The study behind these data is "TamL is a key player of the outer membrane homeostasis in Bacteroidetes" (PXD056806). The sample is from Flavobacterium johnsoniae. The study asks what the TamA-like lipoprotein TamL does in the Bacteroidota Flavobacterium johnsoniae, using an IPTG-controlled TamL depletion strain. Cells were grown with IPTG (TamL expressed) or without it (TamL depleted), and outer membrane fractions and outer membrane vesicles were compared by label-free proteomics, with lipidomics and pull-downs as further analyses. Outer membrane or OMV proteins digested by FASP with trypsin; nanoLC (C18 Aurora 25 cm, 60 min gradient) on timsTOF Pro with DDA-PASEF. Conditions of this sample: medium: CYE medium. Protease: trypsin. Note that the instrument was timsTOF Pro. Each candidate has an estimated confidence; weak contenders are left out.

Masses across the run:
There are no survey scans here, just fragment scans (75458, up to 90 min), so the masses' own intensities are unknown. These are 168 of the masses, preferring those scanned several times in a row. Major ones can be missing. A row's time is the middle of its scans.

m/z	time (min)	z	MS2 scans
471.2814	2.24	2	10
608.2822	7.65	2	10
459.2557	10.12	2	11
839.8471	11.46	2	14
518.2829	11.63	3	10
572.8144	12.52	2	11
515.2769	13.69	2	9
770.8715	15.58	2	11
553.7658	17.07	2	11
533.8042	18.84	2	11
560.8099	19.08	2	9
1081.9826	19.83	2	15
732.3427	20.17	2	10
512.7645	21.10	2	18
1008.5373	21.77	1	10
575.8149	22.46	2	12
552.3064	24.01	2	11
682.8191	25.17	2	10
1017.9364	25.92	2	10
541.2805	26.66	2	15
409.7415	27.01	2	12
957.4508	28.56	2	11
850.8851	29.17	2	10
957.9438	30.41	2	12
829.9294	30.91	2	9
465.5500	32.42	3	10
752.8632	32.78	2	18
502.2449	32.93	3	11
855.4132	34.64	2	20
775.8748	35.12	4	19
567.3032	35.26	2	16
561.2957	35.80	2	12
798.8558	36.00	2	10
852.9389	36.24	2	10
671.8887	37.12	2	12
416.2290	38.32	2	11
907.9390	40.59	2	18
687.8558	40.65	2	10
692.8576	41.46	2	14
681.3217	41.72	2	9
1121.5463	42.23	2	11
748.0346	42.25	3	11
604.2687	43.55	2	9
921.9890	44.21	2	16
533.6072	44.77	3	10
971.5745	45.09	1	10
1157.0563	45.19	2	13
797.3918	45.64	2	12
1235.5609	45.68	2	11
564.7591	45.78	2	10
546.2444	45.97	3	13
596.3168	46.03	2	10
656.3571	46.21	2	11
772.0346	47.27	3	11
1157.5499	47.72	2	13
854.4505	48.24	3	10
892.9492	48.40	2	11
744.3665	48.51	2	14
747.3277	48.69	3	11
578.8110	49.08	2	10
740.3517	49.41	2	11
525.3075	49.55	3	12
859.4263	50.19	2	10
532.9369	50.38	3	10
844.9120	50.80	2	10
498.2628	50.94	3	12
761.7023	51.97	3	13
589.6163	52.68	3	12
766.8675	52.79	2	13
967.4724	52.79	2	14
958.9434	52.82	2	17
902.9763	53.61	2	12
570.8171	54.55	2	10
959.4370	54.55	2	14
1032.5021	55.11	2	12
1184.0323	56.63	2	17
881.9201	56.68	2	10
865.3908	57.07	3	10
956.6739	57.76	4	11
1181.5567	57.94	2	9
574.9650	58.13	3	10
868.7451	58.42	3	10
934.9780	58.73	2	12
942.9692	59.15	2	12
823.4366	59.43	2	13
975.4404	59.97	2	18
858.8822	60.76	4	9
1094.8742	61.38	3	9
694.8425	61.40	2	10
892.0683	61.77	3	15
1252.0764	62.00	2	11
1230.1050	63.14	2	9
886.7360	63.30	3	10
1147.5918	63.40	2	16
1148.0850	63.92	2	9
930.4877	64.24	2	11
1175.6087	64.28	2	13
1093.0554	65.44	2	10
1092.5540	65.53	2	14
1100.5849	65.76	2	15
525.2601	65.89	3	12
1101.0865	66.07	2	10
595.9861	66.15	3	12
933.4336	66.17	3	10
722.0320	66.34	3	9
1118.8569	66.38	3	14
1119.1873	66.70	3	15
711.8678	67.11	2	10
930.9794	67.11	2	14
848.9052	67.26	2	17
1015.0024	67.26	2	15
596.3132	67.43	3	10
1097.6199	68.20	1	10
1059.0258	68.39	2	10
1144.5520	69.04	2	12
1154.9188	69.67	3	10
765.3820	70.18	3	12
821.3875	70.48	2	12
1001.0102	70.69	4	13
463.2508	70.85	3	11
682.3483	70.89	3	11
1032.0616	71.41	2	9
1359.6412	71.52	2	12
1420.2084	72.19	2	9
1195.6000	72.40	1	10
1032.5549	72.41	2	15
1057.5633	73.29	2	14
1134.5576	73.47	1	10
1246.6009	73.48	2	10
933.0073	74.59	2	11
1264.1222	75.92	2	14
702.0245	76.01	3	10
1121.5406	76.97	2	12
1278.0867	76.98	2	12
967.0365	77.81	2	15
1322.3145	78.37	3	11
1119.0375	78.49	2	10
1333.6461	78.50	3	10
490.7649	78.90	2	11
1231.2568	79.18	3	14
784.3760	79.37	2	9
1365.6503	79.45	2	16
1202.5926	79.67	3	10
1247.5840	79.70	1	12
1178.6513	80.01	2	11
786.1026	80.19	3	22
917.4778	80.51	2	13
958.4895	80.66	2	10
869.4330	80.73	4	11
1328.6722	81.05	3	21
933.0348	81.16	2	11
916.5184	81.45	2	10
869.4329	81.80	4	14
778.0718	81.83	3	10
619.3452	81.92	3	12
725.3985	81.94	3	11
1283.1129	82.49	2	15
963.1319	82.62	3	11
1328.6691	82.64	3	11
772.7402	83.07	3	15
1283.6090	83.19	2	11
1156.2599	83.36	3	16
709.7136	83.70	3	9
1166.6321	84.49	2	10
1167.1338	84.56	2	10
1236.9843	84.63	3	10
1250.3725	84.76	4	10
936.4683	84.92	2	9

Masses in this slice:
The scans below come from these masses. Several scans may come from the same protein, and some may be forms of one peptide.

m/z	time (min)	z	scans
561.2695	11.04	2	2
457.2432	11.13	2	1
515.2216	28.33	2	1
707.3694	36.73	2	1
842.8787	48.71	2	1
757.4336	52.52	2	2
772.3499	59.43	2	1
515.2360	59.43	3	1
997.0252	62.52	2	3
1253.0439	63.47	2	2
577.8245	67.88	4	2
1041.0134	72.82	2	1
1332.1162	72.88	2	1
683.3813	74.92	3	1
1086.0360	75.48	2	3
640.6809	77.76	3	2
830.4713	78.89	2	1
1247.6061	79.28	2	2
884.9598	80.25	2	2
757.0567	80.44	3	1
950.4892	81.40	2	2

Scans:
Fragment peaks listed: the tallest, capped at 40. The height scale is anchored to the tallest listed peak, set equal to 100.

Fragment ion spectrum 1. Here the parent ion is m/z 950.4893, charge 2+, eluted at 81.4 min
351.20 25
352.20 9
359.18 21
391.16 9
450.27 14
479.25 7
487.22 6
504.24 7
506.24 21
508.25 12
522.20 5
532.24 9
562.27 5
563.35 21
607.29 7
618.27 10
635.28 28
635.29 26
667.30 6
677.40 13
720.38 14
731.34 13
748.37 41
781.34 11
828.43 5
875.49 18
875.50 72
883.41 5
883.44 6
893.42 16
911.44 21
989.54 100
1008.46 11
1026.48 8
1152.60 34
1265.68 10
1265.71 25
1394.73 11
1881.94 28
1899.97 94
ID: MLNFELYNPTNLVFGK [99%]
From: NADP-dependent alcohol dehydrogenase (SAMN05444388_10952, A0A1M5RZC6)
Ions assigned: y3+ = 351.20, b3+ = 359.18, NFE internal = 391.16, y4+ = 450.27, b4+ = 506.24, y5+ = 563.35, a5+ = 607.29, b5+ = 635.28, y6+ = 677.40, a6+ = 720.38, b6-NH3+ = 731.34, b6+ = 748.37, y14++ = 828.43, y8+ = 875.50, a7+ = 883.44, b7-H2O+ = 893.42, b7+ = 911.44, y9+ = 989.54, b8-NH3+ = 1008.46, y10+ = 1152.60, y11+ = 1265.68, y12+ = 1394.73, precursor+ = 1899.97

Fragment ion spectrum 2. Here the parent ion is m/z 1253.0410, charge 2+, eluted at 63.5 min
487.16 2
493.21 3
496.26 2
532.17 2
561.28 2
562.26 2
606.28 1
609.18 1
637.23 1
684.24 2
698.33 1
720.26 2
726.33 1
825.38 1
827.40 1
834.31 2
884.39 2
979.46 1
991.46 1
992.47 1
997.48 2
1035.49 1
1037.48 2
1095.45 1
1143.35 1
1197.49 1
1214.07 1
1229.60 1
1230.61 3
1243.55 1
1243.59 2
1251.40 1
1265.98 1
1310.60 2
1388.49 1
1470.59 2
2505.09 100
ID: SC[Carbamidomethyl]GGTSSTLALQFDDSGNTLDC[Carbamidomethyl]AK [60%]
From: Proprotein convertase, P (Fjoh_0798, A5FLU4), if the peptide is right
Ions assigned: y4+ = 493.21, b6-H2O+ = 532.17, y5+ = 606.28, b7+ = 637.23, b8-H2O+ = 720.26, b11+ = 1035.49, b13+ = 1310.60, y13+ = 1470.59, precursor+ = 2505.09

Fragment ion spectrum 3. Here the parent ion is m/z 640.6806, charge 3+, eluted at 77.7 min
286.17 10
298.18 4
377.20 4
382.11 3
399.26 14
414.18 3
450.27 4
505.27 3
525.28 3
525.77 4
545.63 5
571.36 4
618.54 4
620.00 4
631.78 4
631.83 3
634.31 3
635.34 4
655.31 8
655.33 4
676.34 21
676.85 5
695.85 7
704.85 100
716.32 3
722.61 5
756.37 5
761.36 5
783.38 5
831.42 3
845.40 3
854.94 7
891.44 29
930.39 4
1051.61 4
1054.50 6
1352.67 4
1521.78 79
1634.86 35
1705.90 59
ID: TLAIIGPSLYHVMFETK [99%]
From: NADP-dependent alcohol dehydrogenase (SAMN05444388_10952, A0A1M5RZC6)
Ions assigned: b3+ = 286.17, PSL internal = 298.18, y3+ = 377.20, b4+ = 399.26, y5+ = 655.31, y11++ = 676.34, y12-H2O++ = 695.85, y12++ = 704.85, y7+ = 891.44, y8+ = 1054.50, y13+ = 1521.78, y14+ = 1634.86, y15+ = 1705.90

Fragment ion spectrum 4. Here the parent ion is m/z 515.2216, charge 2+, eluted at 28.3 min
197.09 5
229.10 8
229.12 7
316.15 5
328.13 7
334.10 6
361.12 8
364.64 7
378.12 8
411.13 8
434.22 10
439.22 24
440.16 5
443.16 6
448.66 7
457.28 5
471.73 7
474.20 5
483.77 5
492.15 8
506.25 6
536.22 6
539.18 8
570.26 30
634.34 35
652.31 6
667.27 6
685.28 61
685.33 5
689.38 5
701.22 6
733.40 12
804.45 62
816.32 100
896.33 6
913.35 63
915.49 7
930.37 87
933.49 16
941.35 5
ID: VNMDMYEK [99%]
From: Nicotinate-nucleotide adenylyltransferase (Fjoh_2441, A5FH54)
Ions assigned: b2-NH3+ = 197.09, b3-NH3+ = 328.13, NMD internal = 361.12, y3+ = 439.22, NMDM internal = 492.15, DMYE internal = 539.18, y4+ = 570.26, y5-H2O+ = 667.27, y5+ = 685.28, y6+ = 816.32, y7-NH3+ = 913.35, y7+ = 930.37

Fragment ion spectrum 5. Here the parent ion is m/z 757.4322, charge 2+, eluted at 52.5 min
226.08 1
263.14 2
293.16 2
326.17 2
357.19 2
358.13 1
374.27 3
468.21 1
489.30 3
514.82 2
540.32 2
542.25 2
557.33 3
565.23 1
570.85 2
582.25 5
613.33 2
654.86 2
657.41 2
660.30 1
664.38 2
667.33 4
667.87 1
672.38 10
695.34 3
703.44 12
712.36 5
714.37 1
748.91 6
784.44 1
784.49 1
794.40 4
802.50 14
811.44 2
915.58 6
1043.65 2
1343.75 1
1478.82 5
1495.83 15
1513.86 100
ID: GLGENQLVTLDKVK [99%]
From: NADP-dependent alcohol dehydrogenase (SAMN05444388_10952, A0A1M5RZC6)
Ions assigned: y3+ = 374.27, y4+ = 489.30, b6-NH3+ = 582.25, y12++ = 672.38, b7-NH3+ = 695.34, y6+ = 703.44, b7+ = 712.36, precursor-NH3++ = 748.91, y7-H2O+ = 784.49, b8-NH3+ = 794.40, y7+ = 802.50, b8+ = 811.44, y8+ = 915.58, y9+ = 1043.65, y12+ = 1343.75, precursor+ = 1513.86

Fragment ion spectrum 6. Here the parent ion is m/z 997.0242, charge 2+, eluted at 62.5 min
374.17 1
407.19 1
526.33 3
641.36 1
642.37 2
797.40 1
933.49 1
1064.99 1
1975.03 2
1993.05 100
ID: KQAVVDQTVGGINYLMEK [60%]
From: Dihydrolipoyl dehydrogenase (Fjoh_2133, A5FI10), if the peptide is right
Ions assigned: y3+ = 407.19, b5+ = 526.33, b6+ = 641.36, y6+ = 797.40, precursor+ = 1993.05

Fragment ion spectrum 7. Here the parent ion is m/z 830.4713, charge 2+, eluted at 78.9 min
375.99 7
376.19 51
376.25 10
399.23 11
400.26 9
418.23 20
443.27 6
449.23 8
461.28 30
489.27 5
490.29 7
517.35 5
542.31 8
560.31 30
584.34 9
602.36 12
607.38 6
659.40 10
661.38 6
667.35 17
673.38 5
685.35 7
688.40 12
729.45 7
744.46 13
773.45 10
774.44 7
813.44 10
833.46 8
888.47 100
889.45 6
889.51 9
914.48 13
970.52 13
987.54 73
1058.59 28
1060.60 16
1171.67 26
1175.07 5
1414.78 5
ID: IDFILAVGGGSVIDGVK [99%]
From: NADP-dependent alcohol dehydrogenase (SAMN05444388_10952, A0A1M5RZC6)
Ions assigned: b3+ = 376.19, y4+ = 418.23, a4+ = 461.28, b4+ = 489.27, b5-H2O+ = 584.34, b5+ = 602.36, b6+ = 673.38, y8+ = 774.44, y9-H2O+ = 813.44, y10+ = 888.47, y11-NH3+ = 970.52, y11+ = 987.54, y12+ = 1058.59, y13+ = 1171.67, b15+ = 1414.78

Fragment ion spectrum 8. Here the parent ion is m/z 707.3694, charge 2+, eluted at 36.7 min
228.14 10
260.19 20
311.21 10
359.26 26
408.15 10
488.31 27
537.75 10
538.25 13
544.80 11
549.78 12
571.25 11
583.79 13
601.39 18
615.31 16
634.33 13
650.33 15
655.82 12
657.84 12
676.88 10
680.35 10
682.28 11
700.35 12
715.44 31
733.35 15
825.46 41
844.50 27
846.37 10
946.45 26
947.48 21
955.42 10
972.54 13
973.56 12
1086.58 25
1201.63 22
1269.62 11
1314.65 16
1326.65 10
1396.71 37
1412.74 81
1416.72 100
ID: VNNNEQNLEVLK [99%]
From: Chain length determinant protein (Fjoh_1029, A5FL56)
Ions assigned: y2+ = 260.19, y3+ = 359.26, y4+ = 488.31, b5+ = 571.25, y5+ = 601.39, y11++ = 657.84, b6-NH3+ = 682.28, y6+ = 715.44, y8+ = 972.54, y9+ = 1086.58, y11+ = 1314.65

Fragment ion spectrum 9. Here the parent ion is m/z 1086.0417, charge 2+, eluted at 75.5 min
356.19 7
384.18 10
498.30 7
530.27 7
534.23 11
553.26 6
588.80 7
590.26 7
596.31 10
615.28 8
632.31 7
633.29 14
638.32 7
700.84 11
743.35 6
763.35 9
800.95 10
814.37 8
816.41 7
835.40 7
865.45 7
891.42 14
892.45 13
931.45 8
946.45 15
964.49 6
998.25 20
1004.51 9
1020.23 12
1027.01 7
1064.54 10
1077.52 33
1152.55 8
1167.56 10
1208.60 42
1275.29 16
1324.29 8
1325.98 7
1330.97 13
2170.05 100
ID: SFNTTVELAGFLQTDASNQK [90%]
From: MFS transporter, NHS family, xanthosine permease (SAMN05444388_11599, A0A1M5V203)
Ions assigned: y5-NH3+ = 530.27, b5-NH3+ = 534.23, b6-H2O+ = 632.31, b6-NH3+ = 633.29, y7+ = 763.35, y8+ = 891.42, b8+ = 892.45, b9-NH3+ = 946.45, y9+ = 1004.51, precursor-NH3++ = 1077.52, b11+ = 1167.56, y11+ = 1208.60

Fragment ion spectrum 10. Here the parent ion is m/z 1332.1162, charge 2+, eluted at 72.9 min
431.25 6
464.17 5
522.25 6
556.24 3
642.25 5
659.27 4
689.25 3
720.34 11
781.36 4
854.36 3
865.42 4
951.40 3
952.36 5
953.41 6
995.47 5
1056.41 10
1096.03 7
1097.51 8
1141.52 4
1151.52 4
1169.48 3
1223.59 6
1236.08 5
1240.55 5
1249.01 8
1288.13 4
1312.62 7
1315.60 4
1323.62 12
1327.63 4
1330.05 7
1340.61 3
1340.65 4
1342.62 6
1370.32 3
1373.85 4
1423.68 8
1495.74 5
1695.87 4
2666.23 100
ID: GDNSVGEFYSIAVTNNFQQADTGTK [90%]
From: Iron-regulated ABC transporter membrane component SufB (SAMN05444388_101759, A0A1M6Q7D5)
Ions assigned: b7+ = 659.27, y7+ = 720.34, b9-H2O+ = 951.40, b9-NH3+ = 952.36, y9+ = 995.47, b10+ = 1056.41, y20++ = 1096.03, b11-H2O+ = 1151.52, y11+ = 1223.59, b12+ = 1240.55, precursor-NH3++ = 1323.62, y13+ = 1423.68

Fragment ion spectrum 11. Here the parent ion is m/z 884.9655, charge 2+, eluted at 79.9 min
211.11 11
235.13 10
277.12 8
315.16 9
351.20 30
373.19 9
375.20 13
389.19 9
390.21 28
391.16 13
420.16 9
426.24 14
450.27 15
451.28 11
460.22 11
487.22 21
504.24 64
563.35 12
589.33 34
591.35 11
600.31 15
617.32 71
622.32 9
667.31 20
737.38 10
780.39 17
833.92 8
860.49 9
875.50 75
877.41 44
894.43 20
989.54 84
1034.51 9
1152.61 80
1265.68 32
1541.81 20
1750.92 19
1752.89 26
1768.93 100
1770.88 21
Compared with scan 1, this peptide measures about 131.05 Da lighter. Recurring here: that scan's y3+, y4+, y5+, y8+, y9+, y10+ and y11+. Shifted by that mass: that scan's b4+ to 375.20 (b3+ here), b5+ to 504.24 (b4+ here), b6+ to 617.32 (b5+ here), b7+ to 780.39 (b6+ here).
ID: LNFELYNPTNLVFGK [99%]
From: NADP-dependent alcohol dehydrogenase (SAMN05444388_10952, A0A1M5RZC6)
Ions assigned: b2-NH3+ = 211.11, FE internal = 277.12, y3+ = 351.20, b3+ = 375.20, NFE internal = 391.16, y4+ = 450.27, b4-NH3+ = 487.22, b4+ = 504.24, y5+ = 563.35, b5-NH3+ = 600.31, b5+ = 617.32, b6+ = 780.39, y8+ = 875.50, b7-NH3+ = 877.41, b7+ = 894.43, y9+ = 989.54, y10+ = 1152.61, y11+ = 1265.68, y13+ = 1541.81, precursor+ = 1768.93

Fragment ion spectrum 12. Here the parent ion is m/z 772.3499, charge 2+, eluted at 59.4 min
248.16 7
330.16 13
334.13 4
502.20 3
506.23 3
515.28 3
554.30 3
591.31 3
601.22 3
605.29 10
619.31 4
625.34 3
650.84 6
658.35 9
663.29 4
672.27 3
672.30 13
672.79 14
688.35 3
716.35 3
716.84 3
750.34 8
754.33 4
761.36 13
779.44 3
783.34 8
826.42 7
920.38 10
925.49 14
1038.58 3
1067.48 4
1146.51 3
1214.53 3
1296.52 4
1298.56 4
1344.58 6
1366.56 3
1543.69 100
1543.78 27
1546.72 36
ID: TVEFFHTMGMDTK [99%]
From: NADP-dependent alcohol dehydrogenase (SAMN05444388_10952, A0A1M5RZC6)
Ions assigned: y2+ = 248.16, b3+ = 330.16, y11-H2O++ = 663.29, y11++ = 672.30, b6+ = 761.36, y7+ = 783.34, y8+ = 920.38, y9+ = 1067.48, y10+ = 1214.53, b11+ = 1296.52, precursor+ = 1543.69

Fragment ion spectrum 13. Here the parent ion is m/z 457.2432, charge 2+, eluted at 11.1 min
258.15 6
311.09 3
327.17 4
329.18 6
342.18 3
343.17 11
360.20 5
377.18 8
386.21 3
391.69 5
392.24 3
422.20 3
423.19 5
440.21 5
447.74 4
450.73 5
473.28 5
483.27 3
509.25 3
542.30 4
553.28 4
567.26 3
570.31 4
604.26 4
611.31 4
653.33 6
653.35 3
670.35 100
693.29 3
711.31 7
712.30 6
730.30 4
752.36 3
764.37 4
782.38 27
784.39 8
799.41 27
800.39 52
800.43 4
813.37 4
ID: no peptide assigned

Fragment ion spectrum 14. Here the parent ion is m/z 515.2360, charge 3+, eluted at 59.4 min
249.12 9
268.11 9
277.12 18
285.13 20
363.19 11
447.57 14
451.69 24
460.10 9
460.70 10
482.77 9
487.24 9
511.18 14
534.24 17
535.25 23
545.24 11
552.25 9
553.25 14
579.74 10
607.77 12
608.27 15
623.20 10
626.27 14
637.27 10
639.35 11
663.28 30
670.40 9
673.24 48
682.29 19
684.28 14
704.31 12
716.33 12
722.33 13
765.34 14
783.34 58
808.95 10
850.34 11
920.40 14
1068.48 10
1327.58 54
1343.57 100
ID: TVEFFHTMGMDTK [99%]
From: NADP-dependent alcohol dehydrogenase (SAMN05444388_10952, A0A1M5RZC6)
Ions assigned: EF-CO internal = 249.12, EF internal = 277.12, FH internal = 285.13, y3+ = 363.19, y8-H2O++ = 451.69, y8++ = 460.70, y9++ = 534.24, y10++ = 607.77, y10++ isotope = 608.27, y11-H2O++ = 663.28, y6+ = 682.29, y7-H2O+ = 765.34, y7+ = 783.34, y8+ = 920.40, y11+ = 1343.57

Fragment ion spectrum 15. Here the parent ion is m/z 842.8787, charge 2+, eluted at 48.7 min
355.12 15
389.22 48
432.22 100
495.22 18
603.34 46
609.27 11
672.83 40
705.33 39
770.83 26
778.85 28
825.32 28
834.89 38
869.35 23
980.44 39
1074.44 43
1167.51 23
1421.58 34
ID: NIFGSGELEENSTC[Carbamidomethyl]K [90%]
From: Cell filamentation protein Fic (Fjoh_1091, A5FL01)
Ions assigned: b4+ = 432.22, y4+ = 495.22, y5+ = 609.27, b7+ = 705.33, y8+ = 980.44

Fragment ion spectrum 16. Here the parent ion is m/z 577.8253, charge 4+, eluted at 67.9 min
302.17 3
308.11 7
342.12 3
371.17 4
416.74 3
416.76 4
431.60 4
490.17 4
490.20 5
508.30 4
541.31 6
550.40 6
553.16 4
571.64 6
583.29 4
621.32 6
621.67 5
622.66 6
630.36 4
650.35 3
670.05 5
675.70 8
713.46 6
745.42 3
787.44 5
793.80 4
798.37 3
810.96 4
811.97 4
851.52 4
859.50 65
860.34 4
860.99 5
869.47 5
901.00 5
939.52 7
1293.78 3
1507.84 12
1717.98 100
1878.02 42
ID: GIIFC[Carbamidomethyl]PISEAIKEHPELVKK [90%]
From: Iron-regulated ABC transporter membrane component SufB (SAMN05444388_101759, A0A1M6Q7D5)
Ions assigned: FC[Carbamidomethyl] internal = 308.11, y7-H2O++ = 416.76, y17+++ = 675.70, y6+ = 713.46, y13-H2O++ = 745.42, y14++ = 810.96, y15++ = 859.50, y16++ = 939.52, y13+ = 1507.84, y15+ = 1717.98, y16+ = 1878.02

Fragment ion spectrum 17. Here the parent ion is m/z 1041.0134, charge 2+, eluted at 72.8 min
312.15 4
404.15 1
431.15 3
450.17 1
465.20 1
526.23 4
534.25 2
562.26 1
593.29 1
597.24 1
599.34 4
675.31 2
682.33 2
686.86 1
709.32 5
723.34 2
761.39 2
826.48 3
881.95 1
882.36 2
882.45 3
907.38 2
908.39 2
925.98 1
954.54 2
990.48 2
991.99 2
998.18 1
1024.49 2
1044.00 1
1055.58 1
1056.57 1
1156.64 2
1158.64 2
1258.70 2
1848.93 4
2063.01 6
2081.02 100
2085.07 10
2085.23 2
ID: TMSELFDTTTQNITTHLK [99%]
From: Cell filamentation protein Fic (Fjoh_1091, A5FL01)
Ions assigned: b4-H2O+ = 431.15, b5+ = 562.26, y12++ = 686.86, b6+ = 709.32, y7+ = 826.48, b8-H2O+ = 907.38, y8+ = 954.54, y17++ = 990.48, y9+ = 1055.58, y10+ = 1156.64, y16+ = 1848.93, precursor+ = 2081.02

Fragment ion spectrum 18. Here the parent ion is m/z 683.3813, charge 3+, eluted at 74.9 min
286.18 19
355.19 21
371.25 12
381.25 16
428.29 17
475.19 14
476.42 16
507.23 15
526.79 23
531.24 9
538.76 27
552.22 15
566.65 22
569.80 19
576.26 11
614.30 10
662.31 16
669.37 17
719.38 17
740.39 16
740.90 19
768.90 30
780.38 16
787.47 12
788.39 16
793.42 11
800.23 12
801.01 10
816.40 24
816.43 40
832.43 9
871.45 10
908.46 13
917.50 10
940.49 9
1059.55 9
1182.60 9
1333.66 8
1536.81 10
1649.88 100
Against scan 3, the neutral mass is about 128.10 Da heavier. Recurring here: scan 3's b3+. Moved by the same mass, divided by the ion's charge: that scan's y8+ to 1182.60 (y9+ here), y11++ to 740.39 (y12++ here), y12++ to 768.90 (y13++ here), y13+ to 1649.88 (y14+ here).
ID: TLAIIGPSLYHVMFETKK [90%]
From: NADP-dependent alcohol dehydrogenase (SAMN05444388_10952, A0A1M5RZC6)
Ions assigned: b3+ = 286.18, b4-H2O+ = 381.25, VMFE internal = 507.23, YHVM internal = 531.24, y12++ = 740.39, y13++ = 768.90, y16++ = 917.50, y9+ = 1182.60, y13+ = 1536.81, y14+ = 1649.88

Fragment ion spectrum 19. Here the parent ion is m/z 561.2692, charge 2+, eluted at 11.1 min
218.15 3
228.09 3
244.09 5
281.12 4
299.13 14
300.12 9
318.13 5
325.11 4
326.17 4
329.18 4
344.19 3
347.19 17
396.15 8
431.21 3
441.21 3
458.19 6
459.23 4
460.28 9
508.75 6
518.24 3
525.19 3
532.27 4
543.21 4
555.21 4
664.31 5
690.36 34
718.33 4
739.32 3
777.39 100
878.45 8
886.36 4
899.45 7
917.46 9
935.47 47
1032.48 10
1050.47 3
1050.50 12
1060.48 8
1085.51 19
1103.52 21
ID: ADGTSETIEAK [99%]
From: Dihydrolipoyl dehydrogenase (Fjoh_2133, A5FI10)
Ions assigned: b3+ = 244.09, TSE-H2O internal = 300.12, TSE internal = 318.13, y3-H2O+ = 329.18, y3+ = 347.19, y8-NH3++ = 431.21, y9-H2O++ = 459.23, y4+ = 460.28, b6-H2O+ = 543.21, y6+ = 690.36, y7+ = 777.39, y8+ = 878.45, b9-H2O+ = 886.36, y9-H2O+ = 917.46, y9+ = 935.47, y10-H2O+ = 1032.48, y10+ = 1050.50

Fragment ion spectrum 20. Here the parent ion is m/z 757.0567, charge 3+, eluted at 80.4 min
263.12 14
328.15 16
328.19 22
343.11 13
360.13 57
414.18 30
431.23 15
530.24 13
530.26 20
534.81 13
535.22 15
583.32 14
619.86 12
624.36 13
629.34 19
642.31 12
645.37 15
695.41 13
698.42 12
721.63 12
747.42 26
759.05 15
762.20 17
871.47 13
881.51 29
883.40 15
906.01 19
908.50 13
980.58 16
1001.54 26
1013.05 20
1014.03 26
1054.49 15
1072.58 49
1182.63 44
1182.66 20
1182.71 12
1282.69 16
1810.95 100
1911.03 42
ID: MNNVAMDIVVDSVSVATTFKK [90%]
From: Iron-regulated ABC transporter membrane component SufB (SAMN05444388_101759, A0A1M6Q7D5)
Ions assigned: DIV internal = 328.19, b3-NH3+ = 343.11, b3+ = 360.13, b5+ = 530.24, y11-NH3++ = 583.32, y6+ = 695.41, y14++ = 747.42, y8+ = 881.51, y9+ = 980.58, y11+ = 1182.63, y17+ = 1810.95

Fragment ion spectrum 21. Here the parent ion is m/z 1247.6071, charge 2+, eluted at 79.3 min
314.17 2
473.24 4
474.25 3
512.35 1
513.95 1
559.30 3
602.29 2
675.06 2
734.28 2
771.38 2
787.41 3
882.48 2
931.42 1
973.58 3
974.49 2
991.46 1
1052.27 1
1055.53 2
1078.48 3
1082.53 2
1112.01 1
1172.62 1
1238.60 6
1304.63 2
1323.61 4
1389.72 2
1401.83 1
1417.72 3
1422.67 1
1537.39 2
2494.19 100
ID: AELLC[Carbamidomethyl]SLGQTVMISNFQEYYK [90%]
From: Nicotinate-nucleotide adenylyltransferase (Fjoh_2441, A5FH54)
Ions assigned: b3+ = 314.17, y3+ = 473.24, y4+ = 602.29, b7+ = 787.41, y7+ = 991.46, b10-H2O+ = 1055.53, y8+ = 1078.48, y18-NH3++ = 1082.53, b11+ = 1172.62, precursor-H2O++ = 1238.60, y10-H2O+ = 1304.63

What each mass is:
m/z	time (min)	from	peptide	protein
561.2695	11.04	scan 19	ADGTSETIEAK	Dihydrolipoyl dehydrogenase (A5FI10)
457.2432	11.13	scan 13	no label	-
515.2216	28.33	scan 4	VNMDMYEK	Nicotinate-nucleotide adenylyltransferase (A5FH54)
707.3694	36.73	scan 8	VNNNEQNLEVLK	Chain length determinant protein (A5FL56)
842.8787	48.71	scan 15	NIFGSGELEENSTC[Carbamidomethyl]K	Cell filamentation protein Fic (A5FL01)
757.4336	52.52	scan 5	GLGENQLVTLDKVK	NADP-dependent alcohol dehydrogenase (A0A1M5RZC6)
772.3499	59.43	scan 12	TVEFFHTMGMDTK	NADP-dependent alcohol dehydrogenase (A0A1M5RZC6)
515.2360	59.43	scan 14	TVEFFHTMGMDTK	NADP-dependent alcohol dehydrogenase (A0A1M5RZC6)
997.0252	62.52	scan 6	KQAVVDQTVGGINYLMEK (uncertain)	Dihydrolipoyl dehydrogenase (A5FI10), if the peptide is right
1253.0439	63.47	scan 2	SC[Carbamidomethyl]GGTSSTLALQFDDSGNTLDC[Carbamidomethyl]AK (uncertain)	Proprotein convertase, P (A5FLU4), if the peptide is right
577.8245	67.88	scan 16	GIIFC[Carbamidomethyl]PISEAIKEHPELVKK	Iron-regulated ABC transporter membrane component SufB (A0A1M6Q7D5)
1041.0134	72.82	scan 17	TMSELFDTTTQNITTHLK	Cell filamentation protein Fic (A5FL01)
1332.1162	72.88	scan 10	GDNSVGEFYSIAVTNNFQQADTGTK	Iron-regulated ABC transporter membrane component SufB (A0A1M6Q7D5)
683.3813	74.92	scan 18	TLAIIGPSLYHVMFETKK	NADP-dependent alcohol dehydrogenase (A0A1M5RZC6)
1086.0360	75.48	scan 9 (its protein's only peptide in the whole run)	SFNTTVELAGFLQTDASNQK	MFS transporter, NHS family, xanthosine permease (A0A1M5V203) (rests on one peptide)
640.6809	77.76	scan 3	TLAIIGPSLYHVMFETK	NADP-dependent alcohol dehydrogenase (A0A1M5RZC6)
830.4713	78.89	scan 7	IDFILAVGGGSVIDGVK	NADP-dependent alcohol dehydrogenase (A0A1M5RZC6)
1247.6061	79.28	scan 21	AELLC[Carbamidomethyl]SLGQTVMISNFQEYYK	Nicotinate-nucleotide adenylyltransferase (A5FH54)
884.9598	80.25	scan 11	LNFELYNPTNLVFGK	NADP-dependent alcohol dehydrogenase (A0A1M5RZC6)
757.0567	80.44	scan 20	MNNVAMDIVVDSVSVATTFKK	Iron-regulated ABC transporter membrane component SufB (A0A1M6Q7D5)
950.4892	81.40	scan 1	MLNFELYNPTNLVFGK	NADP-dependent alcohol dehydrogenase (A0A1M5RZC6)

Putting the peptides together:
- Scans 1, 3, 5, 7, 11, 12, 14 and 18: 7 peptides of NADP-dependent alcohol dehydrogenase (SAMN05444388_10952, A0A1M5RZC6). These scans cover residues 1-16, 86-102, 282-299, 327-339 and 365-378 of its 385 residues.
- Scans 4 and 21: 2 peptides of Nicotinate-nucleotide adenylyltransferase (Fjoh_2441, A5FH54). These scans cover residues 269-276 and 318-338 of its 486 residues.
- Scans 10, 16 and 20: 3 peptides of Iron-regulated ABC transporter membrane component SufB (SAMN05444388_101759, A0A1M6Q7D5). These scans cover residues 124-144, 150-169 and 323-347 of its 482 residues.
- Scans 15 and 17: 2 peptides of Cell filamentation protein Fic (Fjoh_1091, A5FL01). These scans cover residues 35-67 of its 332 residues.